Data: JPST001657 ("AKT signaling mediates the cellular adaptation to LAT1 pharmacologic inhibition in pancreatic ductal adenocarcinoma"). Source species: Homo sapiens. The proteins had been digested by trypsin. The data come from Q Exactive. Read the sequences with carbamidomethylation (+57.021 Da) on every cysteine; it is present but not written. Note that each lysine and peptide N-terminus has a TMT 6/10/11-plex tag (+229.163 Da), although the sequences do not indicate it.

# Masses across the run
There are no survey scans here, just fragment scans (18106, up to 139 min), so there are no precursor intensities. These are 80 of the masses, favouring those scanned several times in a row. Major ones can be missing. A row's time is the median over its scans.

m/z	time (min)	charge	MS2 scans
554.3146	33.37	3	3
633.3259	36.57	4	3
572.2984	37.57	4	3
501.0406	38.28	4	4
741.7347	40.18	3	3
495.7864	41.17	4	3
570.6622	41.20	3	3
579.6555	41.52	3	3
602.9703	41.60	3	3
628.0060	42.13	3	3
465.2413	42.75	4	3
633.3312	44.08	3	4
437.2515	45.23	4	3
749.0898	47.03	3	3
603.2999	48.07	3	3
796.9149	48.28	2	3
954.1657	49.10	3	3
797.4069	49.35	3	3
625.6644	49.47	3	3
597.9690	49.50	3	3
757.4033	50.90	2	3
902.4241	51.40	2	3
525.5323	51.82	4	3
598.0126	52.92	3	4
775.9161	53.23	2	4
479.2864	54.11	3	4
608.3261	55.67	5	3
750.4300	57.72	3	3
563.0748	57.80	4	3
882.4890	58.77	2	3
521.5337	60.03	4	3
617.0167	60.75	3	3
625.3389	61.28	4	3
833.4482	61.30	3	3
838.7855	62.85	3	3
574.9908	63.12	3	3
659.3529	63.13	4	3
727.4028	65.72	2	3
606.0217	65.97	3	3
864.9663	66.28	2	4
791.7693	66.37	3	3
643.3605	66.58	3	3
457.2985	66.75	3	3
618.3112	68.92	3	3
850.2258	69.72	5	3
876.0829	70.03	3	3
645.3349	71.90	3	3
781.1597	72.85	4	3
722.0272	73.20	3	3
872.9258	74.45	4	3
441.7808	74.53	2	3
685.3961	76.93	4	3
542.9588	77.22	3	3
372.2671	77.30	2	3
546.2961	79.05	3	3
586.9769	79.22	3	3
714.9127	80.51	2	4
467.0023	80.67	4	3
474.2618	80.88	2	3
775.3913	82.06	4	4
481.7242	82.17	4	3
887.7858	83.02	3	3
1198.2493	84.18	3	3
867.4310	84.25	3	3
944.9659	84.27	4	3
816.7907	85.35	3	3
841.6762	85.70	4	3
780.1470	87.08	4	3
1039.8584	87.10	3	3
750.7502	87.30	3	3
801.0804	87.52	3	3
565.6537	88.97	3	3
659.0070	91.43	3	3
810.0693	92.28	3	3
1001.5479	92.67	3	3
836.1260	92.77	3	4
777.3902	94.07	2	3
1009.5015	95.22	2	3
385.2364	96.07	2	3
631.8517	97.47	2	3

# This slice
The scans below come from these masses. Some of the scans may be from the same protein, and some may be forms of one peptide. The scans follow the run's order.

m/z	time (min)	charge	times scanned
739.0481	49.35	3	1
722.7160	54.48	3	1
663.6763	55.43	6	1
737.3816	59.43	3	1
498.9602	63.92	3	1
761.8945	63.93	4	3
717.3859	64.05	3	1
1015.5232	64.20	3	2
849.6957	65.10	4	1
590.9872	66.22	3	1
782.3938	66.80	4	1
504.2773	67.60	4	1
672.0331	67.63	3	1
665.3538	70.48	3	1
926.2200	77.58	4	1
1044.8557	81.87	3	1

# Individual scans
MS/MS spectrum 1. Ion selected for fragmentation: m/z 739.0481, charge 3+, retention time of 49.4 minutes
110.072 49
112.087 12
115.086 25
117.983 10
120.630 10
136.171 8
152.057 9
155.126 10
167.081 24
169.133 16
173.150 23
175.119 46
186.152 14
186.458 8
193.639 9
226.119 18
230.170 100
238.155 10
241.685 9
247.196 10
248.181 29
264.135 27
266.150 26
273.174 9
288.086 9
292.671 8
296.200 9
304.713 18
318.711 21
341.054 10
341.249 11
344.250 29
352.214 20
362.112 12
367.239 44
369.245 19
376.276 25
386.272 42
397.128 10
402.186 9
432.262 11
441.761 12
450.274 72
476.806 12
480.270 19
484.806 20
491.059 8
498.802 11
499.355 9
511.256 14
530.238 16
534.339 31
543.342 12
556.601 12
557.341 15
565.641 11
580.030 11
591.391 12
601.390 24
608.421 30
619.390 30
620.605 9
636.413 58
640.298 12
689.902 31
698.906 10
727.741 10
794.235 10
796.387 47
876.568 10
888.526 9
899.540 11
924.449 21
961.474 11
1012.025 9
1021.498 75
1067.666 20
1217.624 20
Shortlist:
  RLHPPS[Phospho]PVPQGVCPAHR selected as M+1 - firm
From: E3 ubiquitin-protein ligase TRIM11 (TRIM11, Q96F44)
Annotation: 110.072 H immonium, 112.087 R-NH3 immonium, 175.119 y1, 193.639 b1^2+, 226.119 int(PQ), 230.170 cleaved tag, 318.711 b3^2+, 362.112 int(PPS[Phospho]), 367.239 b4^2+, 386.272 b1, 450.274 b6-H3PO4^2+, 480.270 y4, 498.802 b7-H3PO4^2+, 499.355 b2, 511.256 y9^2+, 608.421 a3, 619.390 b3-NH3, 636.413 b3, 640.298 y5, 796.387 y7, 899.540 b6-H3PO4, 924.449 y8, 1021.498 y9, 1217.624 y11

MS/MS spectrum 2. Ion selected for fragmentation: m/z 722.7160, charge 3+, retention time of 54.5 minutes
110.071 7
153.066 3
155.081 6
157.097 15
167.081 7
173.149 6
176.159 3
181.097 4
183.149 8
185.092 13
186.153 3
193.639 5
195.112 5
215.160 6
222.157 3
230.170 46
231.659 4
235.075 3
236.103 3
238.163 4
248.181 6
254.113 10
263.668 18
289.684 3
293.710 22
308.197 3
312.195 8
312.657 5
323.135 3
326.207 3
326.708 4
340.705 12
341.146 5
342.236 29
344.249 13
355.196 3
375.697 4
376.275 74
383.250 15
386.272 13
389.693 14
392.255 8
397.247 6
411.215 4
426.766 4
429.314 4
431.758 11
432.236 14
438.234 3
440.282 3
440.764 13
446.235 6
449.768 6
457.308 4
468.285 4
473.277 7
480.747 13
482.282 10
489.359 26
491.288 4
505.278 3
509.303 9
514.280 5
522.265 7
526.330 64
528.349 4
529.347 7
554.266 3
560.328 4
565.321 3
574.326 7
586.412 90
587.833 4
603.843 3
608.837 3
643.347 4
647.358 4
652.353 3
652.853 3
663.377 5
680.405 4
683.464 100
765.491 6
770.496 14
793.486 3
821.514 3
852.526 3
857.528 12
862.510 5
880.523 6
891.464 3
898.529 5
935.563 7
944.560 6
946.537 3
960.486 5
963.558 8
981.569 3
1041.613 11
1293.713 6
Shortlist:
  RAS[Phospho]PGLSM[Oxidation]PSSSPPIK - firm
From: Krueppel-like factor 3 (KLF3, P57682)
Annotation: 155.081 int(PG), 157.097 int(PS-CO), 167.081 int(PS-H2O), 185.092 int(PS), 193.639 b1^2+, 195.112 int(PP), 230.170 cleaved tag, 235.075 int(SM[Oxidation]), 263.668 b3-H3PO4^2+, 293.710 y3^2+, 308.197 int(PPI), 312.195 b4-H3PO4^2+, 312.657 b3^2+, 340.705 b5-H3PO4^2+, 342.236 y4^2+, 355.196 int(PGLS), 376.275 y1, 386.272 b1, 389.693 b5^2+, 397.247 b6-H3PO4^2+, 429.314 a2, 440.282 b2-NH3, 440.764 b7-H3PO4^2+, 446.235 b6^2+, 457.308 b2, 480.747 b7-H2O^2+, 489.359 y2, 514.280 b8-H3PO4^2+, 526.330 b3-H3PO4, 554.266 b8-H2O^2+, 586.412 y3, 680.405 b5-H3PO4, 683.464 y4, 770.496 y5, 793.486 b6-H3PO4, 857.528 y6, 880.523 b7-H3PO4, 891.464 b6, 944.560 y7, 960.486 b7-H2O, 1041.613 y8

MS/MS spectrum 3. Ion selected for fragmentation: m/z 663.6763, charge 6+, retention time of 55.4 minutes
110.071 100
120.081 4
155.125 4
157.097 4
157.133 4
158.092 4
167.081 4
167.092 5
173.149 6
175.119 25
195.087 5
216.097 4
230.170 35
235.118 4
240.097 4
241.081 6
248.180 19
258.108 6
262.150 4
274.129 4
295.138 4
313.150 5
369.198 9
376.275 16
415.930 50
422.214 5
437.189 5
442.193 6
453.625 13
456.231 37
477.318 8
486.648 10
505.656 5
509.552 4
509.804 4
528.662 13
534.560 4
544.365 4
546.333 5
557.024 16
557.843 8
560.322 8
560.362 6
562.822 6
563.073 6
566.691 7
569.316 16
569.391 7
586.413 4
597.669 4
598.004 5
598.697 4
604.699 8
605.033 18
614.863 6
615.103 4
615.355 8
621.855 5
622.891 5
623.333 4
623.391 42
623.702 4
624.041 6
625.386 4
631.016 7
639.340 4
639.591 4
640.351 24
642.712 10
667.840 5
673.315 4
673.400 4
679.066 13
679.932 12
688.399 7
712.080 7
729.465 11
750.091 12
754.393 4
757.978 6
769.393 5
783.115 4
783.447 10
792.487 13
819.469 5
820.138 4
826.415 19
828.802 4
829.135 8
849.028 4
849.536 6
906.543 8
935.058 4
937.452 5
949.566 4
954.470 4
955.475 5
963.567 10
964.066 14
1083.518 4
Shortlist:
  KKGEDLVGS[Phospho]LN[Deamidated]GGHANVHPSQEQGEALSGHR - good
From: UV radiation resistance-associated gene protein (UVRAG, Q9P2Y5)
Annotation: 110.071 H immonium, 157.097 int(VG), 158.092 y1-NH3, 167.092 int(GH-CO), 175.119 y1, 195.087 int(GH), 216.097 int(SQ), 230.170 cleaved tag, 235.118 int(HP), 240.097 int(QE-H2O), 258.108 int(QE), 295.138 int(PSQ-H2O), 313.150 int(PSQ), 369.198 y3, 415.930 b5^3+, 422.214 int(HANV), 442.193 int(PSQE), 453.625 b6^3+, 456.231 y4, 486.648 b7^3+, 505.656 b8^3+, 569.316 y5, 623.391 b5^2+, 640.351 y6, 679.932 b6^2+, 729.465 b7^2+, 757.978 b8^2+, 769.393 y7, 792.487 b9-H3PO4^2+, 826.415 y8, 849.028 b10-H3PO4^2+, 849.536 b10-H3PO4^2+ 13C, 906.543 b11-H3PO4^2+, 935.058 b12-H3PO4^2+, 937.452 y9-NH3, 954.470 y9, 955.475 y9 13C, 963.567 b13-H3PO4^2+, 964.066 b13-H3PO4^2+ 13C, 1083.518 y10

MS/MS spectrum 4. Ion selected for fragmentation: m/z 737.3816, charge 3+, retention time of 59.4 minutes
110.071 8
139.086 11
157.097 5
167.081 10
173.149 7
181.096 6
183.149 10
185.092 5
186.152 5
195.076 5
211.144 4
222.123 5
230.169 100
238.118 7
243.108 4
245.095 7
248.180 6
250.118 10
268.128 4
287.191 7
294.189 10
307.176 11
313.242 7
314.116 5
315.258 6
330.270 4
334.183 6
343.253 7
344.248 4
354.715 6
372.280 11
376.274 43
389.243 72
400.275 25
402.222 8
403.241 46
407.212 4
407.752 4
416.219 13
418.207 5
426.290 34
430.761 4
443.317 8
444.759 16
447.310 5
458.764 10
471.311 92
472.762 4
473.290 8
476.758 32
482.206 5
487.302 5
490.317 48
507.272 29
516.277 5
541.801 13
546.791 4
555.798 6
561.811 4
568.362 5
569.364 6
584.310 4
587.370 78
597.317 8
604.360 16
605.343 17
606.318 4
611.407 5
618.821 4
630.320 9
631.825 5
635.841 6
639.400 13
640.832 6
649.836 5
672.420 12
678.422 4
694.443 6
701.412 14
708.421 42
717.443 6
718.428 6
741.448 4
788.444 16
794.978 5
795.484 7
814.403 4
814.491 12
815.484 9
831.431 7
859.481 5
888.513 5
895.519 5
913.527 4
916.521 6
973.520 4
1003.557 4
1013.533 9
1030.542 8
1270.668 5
Shortlist:
  RTCPSLS[Phospho]PTSPLNNK - firm
From: E3 SUMO-protein ligase PIAS1 (PIAS1, O75925)
Annotation: 230.169 cleaved tag, 376.274 y1, 407.212 b5-H2O^2+, 407.752 y5^2+, 416.219 b5^2+, 472.762 b6^2+, 473.290 y2-NH3, 490.317 y2, 507.272 b7-H3PO4^2+, 541.801 y8-NH3^2+, 555.798 b8-H3PO4^2+, 604.360 y3, 606.318 b9-H3PO4^2+, 630.320 b3-NH3, 649.836 b10-H3PO4^2+, 717.443 y4, 814.403 b5-NH3, 814.491 y5, 831.431 b5, 1013.533 b7-H3PO4

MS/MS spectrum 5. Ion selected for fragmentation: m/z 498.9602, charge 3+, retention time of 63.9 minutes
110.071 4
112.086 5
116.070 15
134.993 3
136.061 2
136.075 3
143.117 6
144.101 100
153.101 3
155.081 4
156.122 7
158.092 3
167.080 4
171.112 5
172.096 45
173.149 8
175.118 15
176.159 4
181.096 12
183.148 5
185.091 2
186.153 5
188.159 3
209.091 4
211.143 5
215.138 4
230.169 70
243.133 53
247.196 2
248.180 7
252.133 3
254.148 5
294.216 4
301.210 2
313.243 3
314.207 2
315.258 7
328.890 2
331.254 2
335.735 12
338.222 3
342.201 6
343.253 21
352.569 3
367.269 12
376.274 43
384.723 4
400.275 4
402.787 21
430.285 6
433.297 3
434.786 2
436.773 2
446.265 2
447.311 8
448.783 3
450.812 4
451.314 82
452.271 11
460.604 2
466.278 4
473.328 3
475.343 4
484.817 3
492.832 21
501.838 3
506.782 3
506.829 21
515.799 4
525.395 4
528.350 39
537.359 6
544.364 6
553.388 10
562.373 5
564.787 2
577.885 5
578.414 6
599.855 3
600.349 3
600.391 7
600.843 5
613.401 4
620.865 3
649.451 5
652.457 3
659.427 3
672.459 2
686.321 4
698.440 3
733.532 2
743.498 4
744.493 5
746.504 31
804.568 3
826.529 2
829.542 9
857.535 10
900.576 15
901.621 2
Shortlist:
  LNLT[Phospho]LSPAK - tentative
  LNLTLS[Phospho]PAK - tentative
Too few site-determining ions to place the modification firmly.
From: CASP8-associated protein 2 (CASP8AP2, Q9UKL3)
Annotation for the first candidate: 230.169 cleaved tag, 315.258 a1, 343.253 b1, 376.274 y1, 430.285 y2-NH3, 447.311 y2, 544.364 y3

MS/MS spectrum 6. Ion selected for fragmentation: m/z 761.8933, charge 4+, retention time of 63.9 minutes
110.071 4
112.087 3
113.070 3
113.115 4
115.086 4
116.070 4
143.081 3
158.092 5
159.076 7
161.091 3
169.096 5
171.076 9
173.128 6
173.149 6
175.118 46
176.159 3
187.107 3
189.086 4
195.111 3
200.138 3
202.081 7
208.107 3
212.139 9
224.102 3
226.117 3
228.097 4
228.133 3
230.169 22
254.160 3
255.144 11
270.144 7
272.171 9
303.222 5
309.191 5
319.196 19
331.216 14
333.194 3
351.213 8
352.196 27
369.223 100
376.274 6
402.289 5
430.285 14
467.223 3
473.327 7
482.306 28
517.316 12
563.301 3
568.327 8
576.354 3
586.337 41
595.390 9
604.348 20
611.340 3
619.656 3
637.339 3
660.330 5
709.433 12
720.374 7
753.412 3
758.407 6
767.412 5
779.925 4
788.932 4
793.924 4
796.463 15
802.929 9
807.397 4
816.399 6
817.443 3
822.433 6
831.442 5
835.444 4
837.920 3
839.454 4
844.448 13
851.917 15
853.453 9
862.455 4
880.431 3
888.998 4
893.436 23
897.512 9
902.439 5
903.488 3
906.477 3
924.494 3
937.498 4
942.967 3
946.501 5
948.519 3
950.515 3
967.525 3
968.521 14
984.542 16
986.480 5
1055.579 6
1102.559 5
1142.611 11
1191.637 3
Shortlist:
  TVSSPPTS[Phospho]PRPGSAATVSASTSNIIPPR - fair
  TVSSPPT[Phospho]SPRPGSAATVSASTSNIIPPR - speculative
Too few site-determining ions to place the modification firmly.
From: Signal recognition particle subunit SRP72 (SRP72, O76094)
Annotation for the first candidate: 112.087 R-NH3 immonium, 115.086 int(AA-CO), 143.081 int(AA), 158.092 y1-NH3, 159.076 int(SA), 161.091 int(ST-CO), 169.096 int(VS-H2O), 171.076 int(ST-H2O), 175.118 y1, 187.107 int(VS), 189.086 int(ST), 195.111 int(PP), 200.138 int(NI-CO), 202.081 int(SN), 228.133 int(NI), 230.169 cleaved tag, 254.160 y2-H2O, 255.144 y2-NH3, 272.171 y2, 303.222 a1, 331.216 b1, 351.213 y3-H2O, 352.196 y3-NH3, 369.223 y3, 402.289 a2, 430.285 b2, 482.306 y4, 517.316 b3, 563.301 y11-NH3^2+, 576.354 a4, 586.337 b4-H2O, 595.390 y5, 604.348 b4, 611.340 b10-H3PO4^2+, 660.330 b10^2+, 709.433 y6, 767.412 b14-H3PO4^2+, 796.463 y7, 802.929 b15-H3PO4^2+, 807.397 b14-H2O^2+, 816.399 b14^2+, 851.917 b15^2+, 853.453 b16-H3PO4^2+, 893.436 b16-H2O^2+, 897.512 y8, 902.439 b16^2+, 942.967 b17-H2O^2+, 946.501 b18-H3PO4^2+, 967.525 y9-NH3, 968.521 b8-H3PO4, 984.542 y9, 986.480 b18-H2O^2+, 1055.579 y10, 1142.611 y11

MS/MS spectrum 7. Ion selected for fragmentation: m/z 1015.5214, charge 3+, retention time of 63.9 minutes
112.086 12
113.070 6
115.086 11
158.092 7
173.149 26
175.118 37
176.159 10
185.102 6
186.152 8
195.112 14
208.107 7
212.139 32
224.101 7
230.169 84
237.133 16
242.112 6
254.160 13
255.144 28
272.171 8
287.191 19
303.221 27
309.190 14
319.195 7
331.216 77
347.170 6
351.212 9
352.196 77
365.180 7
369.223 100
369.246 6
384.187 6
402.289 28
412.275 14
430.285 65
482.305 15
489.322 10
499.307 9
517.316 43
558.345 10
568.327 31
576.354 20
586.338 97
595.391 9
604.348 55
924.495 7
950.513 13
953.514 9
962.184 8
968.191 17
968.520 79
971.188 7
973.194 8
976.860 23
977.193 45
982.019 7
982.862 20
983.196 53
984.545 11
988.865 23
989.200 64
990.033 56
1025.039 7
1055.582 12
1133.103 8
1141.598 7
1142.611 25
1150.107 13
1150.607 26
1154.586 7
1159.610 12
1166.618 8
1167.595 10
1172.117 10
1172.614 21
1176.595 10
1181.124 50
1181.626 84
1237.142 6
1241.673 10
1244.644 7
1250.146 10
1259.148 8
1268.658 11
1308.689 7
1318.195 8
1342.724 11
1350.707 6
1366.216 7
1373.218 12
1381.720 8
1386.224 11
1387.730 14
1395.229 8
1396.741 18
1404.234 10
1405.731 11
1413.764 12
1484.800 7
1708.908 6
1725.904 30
Shortlist:
  TVSSPPTS[Phospho]PRPGSAATVSASTSNIIPPR - good
  TVSS[Phospho]PPTSPRPGSAATVSASTSNIIPPR - speculative
Too few site-determining ions to place the modification firmly.
From: Signal recognition particle subunit SRP72 (SRP72, O76094)
Annotation for the first candidate: 112.086 R-NH3 immonium, 158.092 y1-NH3, 175.118 y1, 195.112 int(PP), 224.101 int(PGS-H2O), 230.169 cleaved tag, 242.112 int(PGS), 254.160 y2-H2O, 255.144 y2-NH3, 272.171 y2, 303.221 a1, 331.216 b1, 351.212 y3-H2O, 352.196 y3-NH3, 369.223 y3, 384.187 int(PGSAA), 402.289 a2, 412.275 b2-H2O, 430.285 b2, 482.305 y4, 489.322 a3, 499.307 b3-H2O, 517.316 b3, 576.354 a4, 586.338 b4-H2O, 595.391 y5, 604.348 b4, 968.520 b8-H3PO4, 982.019 b19-H3PO4^2+, 982.862 precursor-H3PO4^3+, 983.196 precursor-H3PO4^3+ 13C, 984.545 y9, 990.033 y20^2+, 1055.582 y10, 1142.611 y11, 1172.117 y24-H3PO4^2+, 1172.614 y24-H3PO4^2+ 13C, 1176.595 b23-H3PO4^2+, 1241.673 y12, 1259.148 y26-H3PO4^2+, 1308.689 y27-H3PO4^2+, 1342.724 y13, 1396.741 y14-NH3, 1413.764 y14, 1484.800 y15, 1725.904 y18

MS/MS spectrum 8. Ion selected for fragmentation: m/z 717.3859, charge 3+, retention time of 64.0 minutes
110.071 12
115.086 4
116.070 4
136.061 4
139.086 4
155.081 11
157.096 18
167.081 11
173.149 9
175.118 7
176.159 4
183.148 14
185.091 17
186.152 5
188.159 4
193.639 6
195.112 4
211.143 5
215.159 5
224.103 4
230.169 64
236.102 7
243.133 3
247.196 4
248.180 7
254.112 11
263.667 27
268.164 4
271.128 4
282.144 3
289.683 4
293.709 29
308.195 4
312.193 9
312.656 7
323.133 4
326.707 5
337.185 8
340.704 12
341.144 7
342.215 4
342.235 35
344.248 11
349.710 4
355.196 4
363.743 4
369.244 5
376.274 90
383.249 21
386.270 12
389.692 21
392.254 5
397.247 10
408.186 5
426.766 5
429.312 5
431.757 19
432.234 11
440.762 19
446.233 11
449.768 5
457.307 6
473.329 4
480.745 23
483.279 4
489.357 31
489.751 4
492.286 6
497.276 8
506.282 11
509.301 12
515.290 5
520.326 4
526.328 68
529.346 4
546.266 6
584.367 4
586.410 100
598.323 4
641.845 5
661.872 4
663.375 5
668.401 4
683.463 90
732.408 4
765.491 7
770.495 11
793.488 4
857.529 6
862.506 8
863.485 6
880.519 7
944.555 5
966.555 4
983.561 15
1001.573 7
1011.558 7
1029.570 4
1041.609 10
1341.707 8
Against scan 2, this peptide measures about 15.99 Da lighter. Shared peaks include scan 2's y3, y3^2+, y4, y4^2+, y5, y6, y7 and y8.
Shortlist:
  RAS[Phospho]PGLSMPSSSPPIK - firm
From: Krueppel-like factor 3 (KLF3, P57682)
Annotation: 155.081 int(PG), 157.096 int(PS-CO), 167.081 int(PS-H2O), 183.148 int(PI-CO), 185.091 int(PS), 193.639 b1^2+, 195.112 int(PP), 211.143 int(PI), 230.169 cleaved tag, 263.667 b3-H3PO4^2+, 268.164 int(PGL), 282.144 int(SPP), 293.709 y3^2+, 308.195 int(PPI), 312.193 b4-H3PO4^2+, 312.656 b3^2+, 340.704 b5-H3PO4^2+, 342.235 y4^2+, 355.196 int(PGLS), 376.274 y1, 386.270 b1, 389.692 b5^2+, 397.247 b6-H3PO4^2+, 429.312 a2, 440.762 b7-H3PO4^2+, 446.233 b6^2+, 457.307 b2, 480.745 b7-H2O^2+, 489.357 y2, 489.751 b7^2+, 506.282 b8-H3PO4^2+, 526.328 b3-H3PO4, 546.266 b8-H2O^2+, 586.410 y3, 598.323 b10-H3PO4^2+, 641.845 b11-H3PO4^2+, 683.463 y4, 770.495 y5, 793.488 b6-H3PO4, 857.529 y6, 880.519 b7-H3PO4, 944.555 y7, 1011.558 b8-H3PO4, 1041.609 y8

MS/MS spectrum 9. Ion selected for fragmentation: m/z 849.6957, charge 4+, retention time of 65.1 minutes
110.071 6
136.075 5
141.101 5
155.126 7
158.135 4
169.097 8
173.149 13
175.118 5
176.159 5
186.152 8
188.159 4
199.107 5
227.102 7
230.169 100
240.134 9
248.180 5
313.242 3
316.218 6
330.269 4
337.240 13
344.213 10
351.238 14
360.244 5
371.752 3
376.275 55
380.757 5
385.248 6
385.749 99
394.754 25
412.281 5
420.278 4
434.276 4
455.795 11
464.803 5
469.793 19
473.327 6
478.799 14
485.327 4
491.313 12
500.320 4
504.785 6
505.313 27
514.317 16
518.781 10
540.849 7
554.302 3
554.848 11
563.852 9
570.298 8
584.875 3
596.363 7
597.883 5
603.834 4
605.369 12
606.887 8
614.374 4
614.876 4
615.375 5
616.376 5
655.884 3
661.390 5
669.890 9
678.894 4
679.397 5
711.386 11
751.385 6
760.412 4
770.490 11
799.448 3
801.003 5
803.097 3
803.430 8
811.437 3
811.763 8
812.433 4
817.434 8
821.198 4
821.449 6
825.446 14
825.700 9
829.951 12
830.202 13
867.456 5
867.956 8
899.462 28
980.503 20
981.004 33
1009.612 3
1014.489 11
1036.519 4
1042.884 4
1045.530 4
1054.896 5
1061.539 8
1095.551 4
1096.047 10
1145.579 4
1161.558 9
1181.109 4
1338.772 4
Shortlist:
  NKS[Phospho]PAAVTEPETNKFDSTGYDK - firm
From: Katanin p60 ATPase-containing subunit A1 (KATNA1, O75449)
Annotation: 136.075 Y immonium, 230.169 cleaved tag, 240.134 int(PAA), 316.218 a1, 344.213 b1, 351.238 b2^2+, 376.275 y1, 385.749 b3-H3PO4^2+, 434.276 b4-H3PO4^2+, 469.793 b5-H3PO4^2+, 505.313 b6-H3PO4^2+, 518.781 b5^2+, 554.302 b6^2+, 554.848 b7-H3PO4^2+, 603.834 b7^2+, 605.369 b8-H3PO4^2+, 669.890 b9-H3PO4^2+, 711.386 y4, 770.490 b3-H3PO4, 799.448 int(PETNK), 812.433 y5, 867.456 y11^2+, 867.956 y11^2+ 13C, 899.462 y6, 980.503 y13^2+, 981.004 y13^2+ 13C, 1009.612 b6-H3PO4, 1014.489 y7, 1036.519 y14-NH3^2+, 1095.551 y15^2+, 1161.558 y8, 1338.772 b9-H3PO4

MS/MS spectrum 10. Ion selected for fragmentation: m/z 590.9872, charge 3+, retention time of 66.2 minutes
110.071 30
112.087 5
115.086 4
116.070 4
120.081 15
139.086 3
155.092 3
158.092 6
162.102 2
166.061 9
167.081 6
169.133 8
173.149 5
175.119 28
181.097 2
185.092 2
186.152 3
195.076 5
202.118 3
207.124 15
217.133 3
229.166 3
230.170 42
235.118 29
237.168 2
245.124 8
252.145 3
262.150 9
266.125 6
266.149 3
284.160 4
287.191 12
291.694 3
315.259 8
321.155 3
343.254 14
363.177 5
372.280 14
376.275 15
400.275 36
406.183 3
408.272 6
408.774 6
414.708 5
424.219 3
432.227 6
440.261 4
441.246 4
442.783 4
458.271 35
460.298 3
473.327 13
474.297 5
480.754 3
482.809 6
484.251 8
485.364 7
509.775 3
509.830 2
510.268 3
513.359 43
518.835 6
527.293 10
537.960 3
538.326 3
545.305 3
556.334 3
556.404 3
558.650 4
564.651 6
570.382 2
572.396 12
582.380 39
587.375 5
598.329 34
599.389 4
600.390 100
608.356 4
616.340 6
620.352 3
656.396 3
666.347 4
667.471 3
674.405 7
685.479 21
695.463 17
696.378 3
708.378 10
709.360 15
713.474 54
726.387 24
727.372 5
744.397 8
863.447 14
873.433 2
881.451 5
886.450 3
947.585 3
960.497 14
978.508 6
Shortlist:
  GILSLPHQAS[Phospho]PVSR - firm
From: E3 SUMO-protein ligase PIAS1 (PIAS1, O75925)
Annotation: 110.071 H immonium, 112.087 R-NH3 immonium, 158.092 y1-NH3, 175.119 y1, 207.124 int(PH-CO), 230.170 cleaved tag, 235.118 int(PH), 245.124 y2-NH3, 262.150 y2, 266.125 int(HQ), 266.149 int(PVS-H2O), 284.160 int(PVS), 287.191 b1, 363.177 int(PHQ), 372.280 a2, 400.275 b2, 432.227 y8-H3PO4^2+, 440.261 y4-H2O, 441.246 y4-NH3, 458.271 y4, 474.297 b7^2+, 480.754 y9-H3PO4^2+, 485.364 a3, 513.359 b3, 527.293 y5-H3PO4, 538.326 b8^2+, 572.396 a4, 582.380 b4-H2O, 598.329 y6-H3PO4, 600.390 b4, 608.356 b10-H3PO4^2+, 685.479 a5, 695.463 b5-H2O, 713.474 b5, 726.387 y7-H3PO4, 863.447 y8-H3PO4, 947.585 b7, 960.497 y9-H3PO4

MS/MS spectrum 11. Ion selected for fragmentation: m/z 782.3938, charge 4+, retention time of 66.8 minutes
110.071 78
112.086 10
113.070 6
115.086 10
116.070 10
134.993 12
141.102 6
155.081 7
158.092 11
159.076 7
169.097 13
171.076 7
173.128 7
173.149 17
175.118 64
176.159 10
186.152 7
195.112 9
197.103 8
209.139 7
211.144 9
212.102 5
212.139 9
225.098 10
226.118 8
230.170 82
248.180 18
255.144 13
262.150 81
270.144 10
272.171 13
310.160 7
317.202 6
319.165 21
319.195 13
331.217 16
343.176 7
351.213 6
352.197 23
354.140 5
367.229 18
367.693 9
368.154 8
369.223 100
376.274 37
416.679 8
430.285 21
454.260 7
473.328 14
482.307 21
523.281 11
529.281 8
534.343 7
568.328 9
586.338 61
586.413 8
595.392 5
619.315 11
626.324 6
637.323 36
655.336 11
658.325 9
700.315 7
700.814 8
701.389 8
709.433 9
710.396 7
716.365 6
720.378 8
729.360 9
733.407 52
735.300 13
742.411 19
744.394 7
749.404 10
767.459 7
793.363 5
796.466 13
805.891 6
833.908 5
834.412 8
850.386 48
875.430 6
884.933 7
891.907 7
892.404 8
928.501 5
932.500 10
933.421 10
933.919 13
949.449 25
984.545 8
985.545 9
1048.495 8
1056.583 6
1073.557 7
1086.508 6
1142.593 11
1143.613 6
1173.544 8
Shortlist:
  TVSS[Phospho]PPTS[Phospho]PRPGSAATVSASTSNIIPPR selected as M+2 - tentative
  TVSS[Phospho]PPT[Phospho]SPRPGSAATVSASTSNIIPPR selected as M+2 - speculative
  TVS[Phospho]SPPTS[Phospho]PRPGSAATVSASTSNIIPPR selected as M+2 - speculative
  TVSSPPT[Phospho]S[Phospho]PRPGSAATVSASTSNIIPPR selected as M+2 - speculative
Too few site-determining ions to place the modification firmly.
From: Signal recognition particle subunit SRP72 (SRP72, O76094)
Annotation for the first candidate: 112.086 R-NH3 immonium, 158.092 y1-NH3, 175.118 y1, 230.170 cleaved tag, 255.144 y2-NH3, 272.171 y2, 331.217 b1, 351.213 y3-H2O, 352.197 y3-NH3, 369.223 y3, 430.285 b2, 482.307 y4, 586.338 b4-H3PO4, 595.392 y5, 700.315 b10^2+, 700.814 b10^2+ 13C, 709.433 y6, 796.466 y7, 891.907 b15^2+, 892.404 b15^2+ 13C, 932.500 y19-H2O^2+, 933.421 b16-H2O^2+, 933.919 b16-NH3^2+, 984.545 y9, 985.545 y9 13C, 1048.495 b8-H3PO4

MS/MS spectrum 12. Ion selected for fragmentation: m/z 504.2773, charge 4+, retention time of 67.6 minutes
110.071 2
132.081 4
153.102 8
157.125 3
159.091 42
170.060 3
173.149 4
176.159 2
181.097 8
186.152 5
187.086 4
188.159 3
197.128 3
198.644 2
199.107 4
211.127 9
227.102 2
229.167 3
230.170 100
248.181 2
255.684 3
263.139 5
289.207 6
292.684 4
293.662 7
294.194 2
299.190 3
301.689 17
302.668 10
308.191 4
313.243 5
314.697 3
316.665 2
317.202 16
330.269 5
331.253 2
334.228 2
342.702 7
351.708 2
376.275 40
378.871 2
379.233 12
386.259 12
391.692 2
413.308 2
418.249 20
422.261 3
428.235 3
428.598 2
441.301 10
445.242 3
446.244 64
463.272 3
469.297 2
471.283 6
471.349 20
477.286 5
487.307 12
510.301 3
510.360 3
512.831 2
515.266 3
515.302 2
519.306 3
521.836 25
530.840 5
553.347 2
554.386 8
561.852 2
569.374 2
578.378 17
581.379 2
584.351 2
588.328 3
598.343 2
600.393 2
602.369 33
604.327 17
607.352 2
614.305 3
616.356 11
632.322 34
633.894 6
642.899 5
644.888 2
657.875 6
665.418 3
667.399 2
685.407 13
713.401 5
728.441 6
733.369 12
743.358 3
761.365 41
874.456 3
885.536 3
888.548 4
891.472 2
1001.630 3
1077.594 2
Shortlist:
  SEWELKT[Phospho]PEK - firm
From: CASP8-associated protein 2 (CASP8AP2, Q9UKL3)
Annotation: 159.091 W immonium, 199.107 int(PE-CO), 227.102 int(PE), 230.170 cleaved tag, 289.207 a1, 292.684 y3-H2O^2+, 301.689 y3^2+, 317.202 b1, 376.275 y1, 418.249 a2, 428.235 b2-H2O, 446.244 b2, 471.349 int(LK), 487.307 y2-H2O, 521.836 y5-H3PO4^2+, 578.378 y6-H3PO4^2+, 600.393 int(ELK), 602.369 y3, 604.327 a3, 607.352 b6-H2O^2+, 616.356 b6^2+, 632.322 b3, 642.899 y7-H3PO4^2+, 657.875 b7-H3PO4^2+, 685.407 y4-H3PO4, 733.369 a4, 743.358 b4-H2O, 761.365 b4, 874.456 b5

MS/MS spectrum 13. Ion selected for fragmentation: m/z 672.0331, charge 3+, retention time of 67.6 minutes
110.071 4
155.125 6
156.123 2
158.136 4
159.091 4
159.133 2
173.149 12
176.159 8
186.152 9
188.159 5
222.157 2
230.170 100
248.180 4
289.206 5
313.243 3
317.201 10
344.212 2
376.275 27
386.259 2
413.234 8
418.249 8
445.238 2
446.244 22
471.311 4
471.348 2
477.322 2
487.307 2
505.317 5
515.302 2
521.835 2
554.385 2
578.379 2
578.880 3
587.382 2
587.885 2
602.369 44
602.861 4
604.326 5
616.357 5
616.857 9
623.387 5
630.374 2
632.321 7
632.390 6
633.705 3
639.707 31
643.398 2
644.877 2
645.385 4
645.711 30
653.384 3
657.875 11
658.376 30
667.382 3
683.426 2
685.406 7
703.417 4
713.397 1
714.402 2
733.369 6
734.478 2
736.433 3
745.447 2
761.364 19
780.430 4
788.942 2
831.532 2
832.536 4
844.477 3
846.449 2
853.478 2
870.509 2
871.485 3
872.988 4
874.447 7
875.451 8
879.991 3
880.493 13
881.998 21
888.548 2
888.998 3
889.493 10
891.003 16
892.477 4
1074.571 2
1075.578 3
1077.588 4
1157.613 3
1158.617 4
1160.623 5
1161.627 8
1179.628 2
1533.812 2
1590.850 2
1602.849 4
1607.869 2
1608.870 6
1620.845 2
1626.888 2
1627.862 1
The same neutral mass as scan 12, at another charge and at about the same time. The peaks in common include scan 12's b1, b2, b3, b4, b5, b6^2+, y1 and y3.
Shortlist:
  SEWELKT[Phospho]PEK - firm
From: CASP8-associated protein 2 (CASP8AP2, Q9UKL3)
Annotation: 159.091 W immonium, 230.170 cleaved tag, 289.206 a1, 317.201 b1, 376.275 y1, 418.249 a2, 446.244 b2, 487.307 y2-H2O, 505.317 y2, 521.835 y5-H3PO4^2+, 578.379 y6-H3PO4^2+, 578.880 y6-H3PO4^2+ 13C, 602.369 y3, 604.326 a3, 616.357 b6^2+, 632.321 b3, 657.875 b7-H3PO4^2+, 685.406 y4-H3PO4, 733.369 a4, 761.364 b4, 846.449 a5, 874.447 b5

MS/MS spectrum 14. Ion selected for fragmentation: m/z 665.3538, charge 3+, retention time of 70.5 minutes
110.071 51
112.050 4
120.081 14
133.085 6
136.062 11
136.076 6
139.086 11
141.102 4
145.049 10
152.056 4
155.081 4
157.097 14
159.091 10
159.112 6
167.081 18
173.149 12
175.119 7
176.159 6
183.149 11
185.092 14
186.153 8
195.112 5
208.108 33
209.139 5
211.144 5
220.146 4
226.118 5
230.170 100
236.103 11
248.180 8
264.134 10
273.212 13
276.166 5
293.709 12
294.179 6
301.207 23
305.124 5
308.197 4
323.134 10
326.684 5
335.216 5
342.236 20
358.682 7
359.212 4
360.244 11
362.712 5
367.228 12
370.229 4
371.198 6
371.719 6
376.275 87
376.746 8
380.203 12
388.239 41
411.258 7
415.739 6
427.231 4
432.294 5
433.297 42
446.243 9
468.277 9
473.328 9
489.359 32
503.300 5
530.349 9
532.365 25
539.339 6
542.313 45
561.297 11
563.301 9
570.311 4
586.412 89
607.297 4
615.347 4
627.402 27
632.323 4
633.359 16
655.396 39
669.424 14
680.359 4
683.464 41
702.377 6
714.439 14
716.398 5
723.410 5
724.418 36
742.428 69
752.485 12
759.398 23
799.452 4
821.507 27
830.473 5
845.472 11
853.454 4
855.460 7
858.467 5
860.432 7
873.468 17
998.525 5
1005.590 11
Relative to scan 8, this peptide measures about 156.10 Da lighter. Recurring here: that scan's y1, y2, y3, y3^2+, y4 and y4^2+. Moved by the same mass: that scan's b2 to 301.207 (b1 here).
Shortlist:
  ASPGLSMPSSS[Phospho]PPIK - good
From: Krueppel-like factor 3 (KLF3, P57682)
Annotation: 155.081 int(PG), 157.097 int(SP-CO), 167.081 int(SP-H2O), 183.149 int(PI-CO), 185.092 int(SP), 195.112 int(PP), 211.144 int(PI), 230.170 cleaved tag, 273.212 a1, 293.709 y3^2+, 301.207 b1, 308.197 int(PPI), 342.236 y4^2+, 360.244 a2, 370.229 b2-H2O, 376.275 y1, 376.746 y5-H3PO4^2+, 388.239 b2, 489.359 y2, 542.313 b4, 561.297 y8^2+, 586.412 y3, 627.402 a5, 655.396 b5, 683.464 y4, 714.439 a6, 724.418 b6-H2O, 742.428 b6, 752.485 y5-H3PO4, 845.472 a7, 855.460 b7-H2O, 873.468 b7

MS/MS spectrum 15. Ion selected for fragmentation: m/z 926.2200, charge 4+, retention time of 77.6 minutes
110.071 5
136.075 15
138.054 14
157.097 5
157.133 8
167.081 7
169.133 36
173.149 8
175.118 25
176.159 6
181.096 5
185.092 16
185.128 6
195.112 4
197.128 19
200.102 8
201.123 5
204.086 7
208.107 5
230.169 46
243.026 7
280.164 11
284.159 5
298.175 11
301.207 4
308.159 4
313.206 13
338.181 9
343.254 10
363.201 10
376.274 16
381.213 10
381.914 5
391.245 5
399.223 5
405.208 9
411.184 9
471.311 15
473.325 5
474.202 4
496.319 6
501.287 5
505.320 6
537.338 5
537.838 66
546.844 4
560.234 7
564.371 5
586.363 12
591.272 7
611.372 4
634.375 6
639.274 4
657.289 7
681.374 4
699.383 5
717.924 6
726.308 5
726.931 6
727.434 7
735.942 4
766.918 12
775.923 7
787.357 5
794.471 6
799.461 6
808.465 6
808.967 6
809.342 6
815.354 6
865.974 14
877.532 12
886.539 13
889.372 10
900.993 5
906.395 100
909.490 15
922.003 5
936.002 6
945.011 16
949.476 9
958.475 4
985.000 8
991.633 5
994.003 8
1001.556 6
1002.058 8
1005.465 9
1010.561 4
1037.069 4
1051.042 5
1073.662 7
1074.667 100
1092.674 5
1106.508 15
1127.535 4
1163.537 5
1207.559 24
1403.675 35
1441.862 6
Shortlist:
  LQYKTPPPSYN[Deamidated]S[Phospho]ALAQPVTTVPSMGETER - fair
  LQYKT[Phospho]PPPSYNSALAQPVTTVPSMGETER selected as M+1 - speculative
From: UV radiation resistance-associated gene protein (UVRAG, Q9P2Y5)
Annotation for the first candidate: 136.075 Y immonium, 157.097 int(PS-CO), 157.133 int(AL-CO), 167.081 int(PS-H2O), 169.133 int(PV-CO), 175.118 y1, 185.092 int(PS), 185.128 int(AL), 195.112 int(PP), 197.128 int(PV), 200.102 int(AQ), 201.123 int(VT), 230.169 cleaved tag, 280.164 int(PVT-H2O), 284.159 int(VPS), 298.175 int(PVT), 343.254 b1, 399.223 int(PVTT), 405.208 y3, 471.311 b2, 496.319 b4^2+, 537.838 b5-H2O^2+, 546.844 b5^2+, 560.234 int(PPSYN[Deamidated]), 586.363 b6-H2O^2+, 591.272 y5, 634.375 b3, 657.289 int(PPPSYN[Deamidated]), 726.931 b9-H2O^2+, 727.434 b9-H2O^2+ 13C, 735.942 b9^2+, 808.465 b10-H2O^2+, 808.967 b10-H2O^2+ 13C, 809.342 y7, 865.974 b11-H2O^2+, 889.372 y8-NH3, 906.395 y8, 909.490 b12-H3PO4^2+, 945.011 b13-H3PO4^2+, 949.476 b12-H2O^2+, 958.475 b12^2+, 985.000 b13-H2O^2+, 991.633 b4, 994.003 b13^2+, 1001.556 b14-H3PO4^2+, 1002.058 b14-H3PO4^2+ 13C, 1005.465 y9, 1037.069 b15-H3PO4^2+, 1074.667 b5-H2O, 1092.674 b5, 1106.508 y10, 1207.559 y11, 1403.675 y13

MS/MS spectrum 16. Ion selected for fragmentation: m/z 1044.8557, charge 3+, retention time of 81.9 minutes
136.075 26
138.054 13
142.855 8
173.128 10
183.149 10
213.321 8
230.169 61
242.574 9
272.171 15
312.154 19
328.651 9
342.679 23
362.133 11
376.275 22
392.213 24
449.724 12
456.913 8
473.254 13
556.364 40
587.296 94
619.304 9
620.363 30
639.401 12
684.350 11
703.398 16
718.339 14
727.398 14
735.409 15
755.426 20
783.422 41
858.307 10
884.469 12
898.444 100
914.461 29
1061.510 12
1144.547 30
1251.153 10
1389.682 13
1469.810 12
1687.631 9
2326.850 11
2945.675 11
Shortlist: unassigned

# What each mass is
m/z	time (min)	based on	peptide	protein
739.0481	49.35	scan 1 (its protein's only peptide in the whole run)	RLHPPS[Phospho]PVPQGVCPAHR selected as M+1	TRIM11 (rests on one peptide)
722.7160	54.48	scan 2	RAS[Phospho]PGLSM[Oxidation]PSSSPPIK	KLF3
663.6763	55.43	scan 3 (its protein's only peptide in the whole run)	KKGEDLVGS[Phospho]LN[Deamidated]GGHANVHPSQEQGEALSGHR	UVRAG (rests on one peptide)
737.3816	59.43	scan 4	RTCPSLS[Phospho]PTSPLNNK	PIAS1
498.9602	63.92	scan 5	LNLT[Phospho]LSPAK (site uncertain)	CASP8AP2
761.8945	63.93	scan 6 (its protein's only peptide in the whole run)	TVSSPPTS[Phospho]PRPGSAATVSASTSNIIPPR (site uncertain)	SRP72 (rests on one peptide)
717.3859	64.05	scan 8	RAS[Phospho]PGLSMPSSSPPIK	KLF3
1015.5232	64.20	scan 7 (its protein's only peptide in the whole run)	TVSSPPTS[Phospho]PRPGSAATVSASTSNIIPPR (site uncertain)	SRP72 (rests on one peptide)
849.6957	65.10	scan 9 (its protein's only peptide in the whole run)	NKS[Phospho]PAAVTEPETNKFDSTGYDK	KATNA1 (rests on one peptide)
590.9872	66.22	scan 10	GILSLPHQAS[Phospho]PVSR	PIAS1
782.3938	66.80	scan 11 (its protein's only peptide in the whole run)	TVSS[Phospho]PPTS[Phospho]PRPGSAATVSASTSNIIPPR selected as M+2 (site uncertain)	SRP72 (rests on one peptide)
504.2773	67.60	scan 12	SEWELKT[Phospho]PEK	CASP8AP2
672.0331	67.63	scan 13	SEWELKT[Phospho]PEK	CASP8AP2
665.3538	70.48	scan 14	ASPGLSMPSSS[Phospho]PPIK	KLF3
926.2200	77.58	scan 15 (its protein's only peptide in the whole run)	LQYKTPPPSYN[Deamidated]S[Phospho]ALAQPVTTVPSMGETER (modification uncertain)	UVRAG (rests on one peptide)
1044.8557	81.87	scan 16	unknown	-

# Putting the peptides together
- Scans 2, 8 and 14: 2 peptides of Krueppel-like factor 3 (KLF3, P57682). These scans cover residues 90-105 of its 345 residues.
- Scans 3 and 15: 2 peptides of UV radiation resistance-associated gene protein (UVRAG, Q9P2Y5). These scans cover residues 514-542 and 563-593 of its 699 residues.
- Scans 4 and 10: 2 peptides of E3 SUMO-protein ligase PIAS1 (PIAS1, O75925). These scans cover residues 479-507 of its 651 residues.
- Scans 5, 12 and 13: 2 peptides of CASP8-associated protein 2 (CASP8AP2, Q9UKL3). These scans cover residues 562-570 and 1334-1343 of its 1982 residues.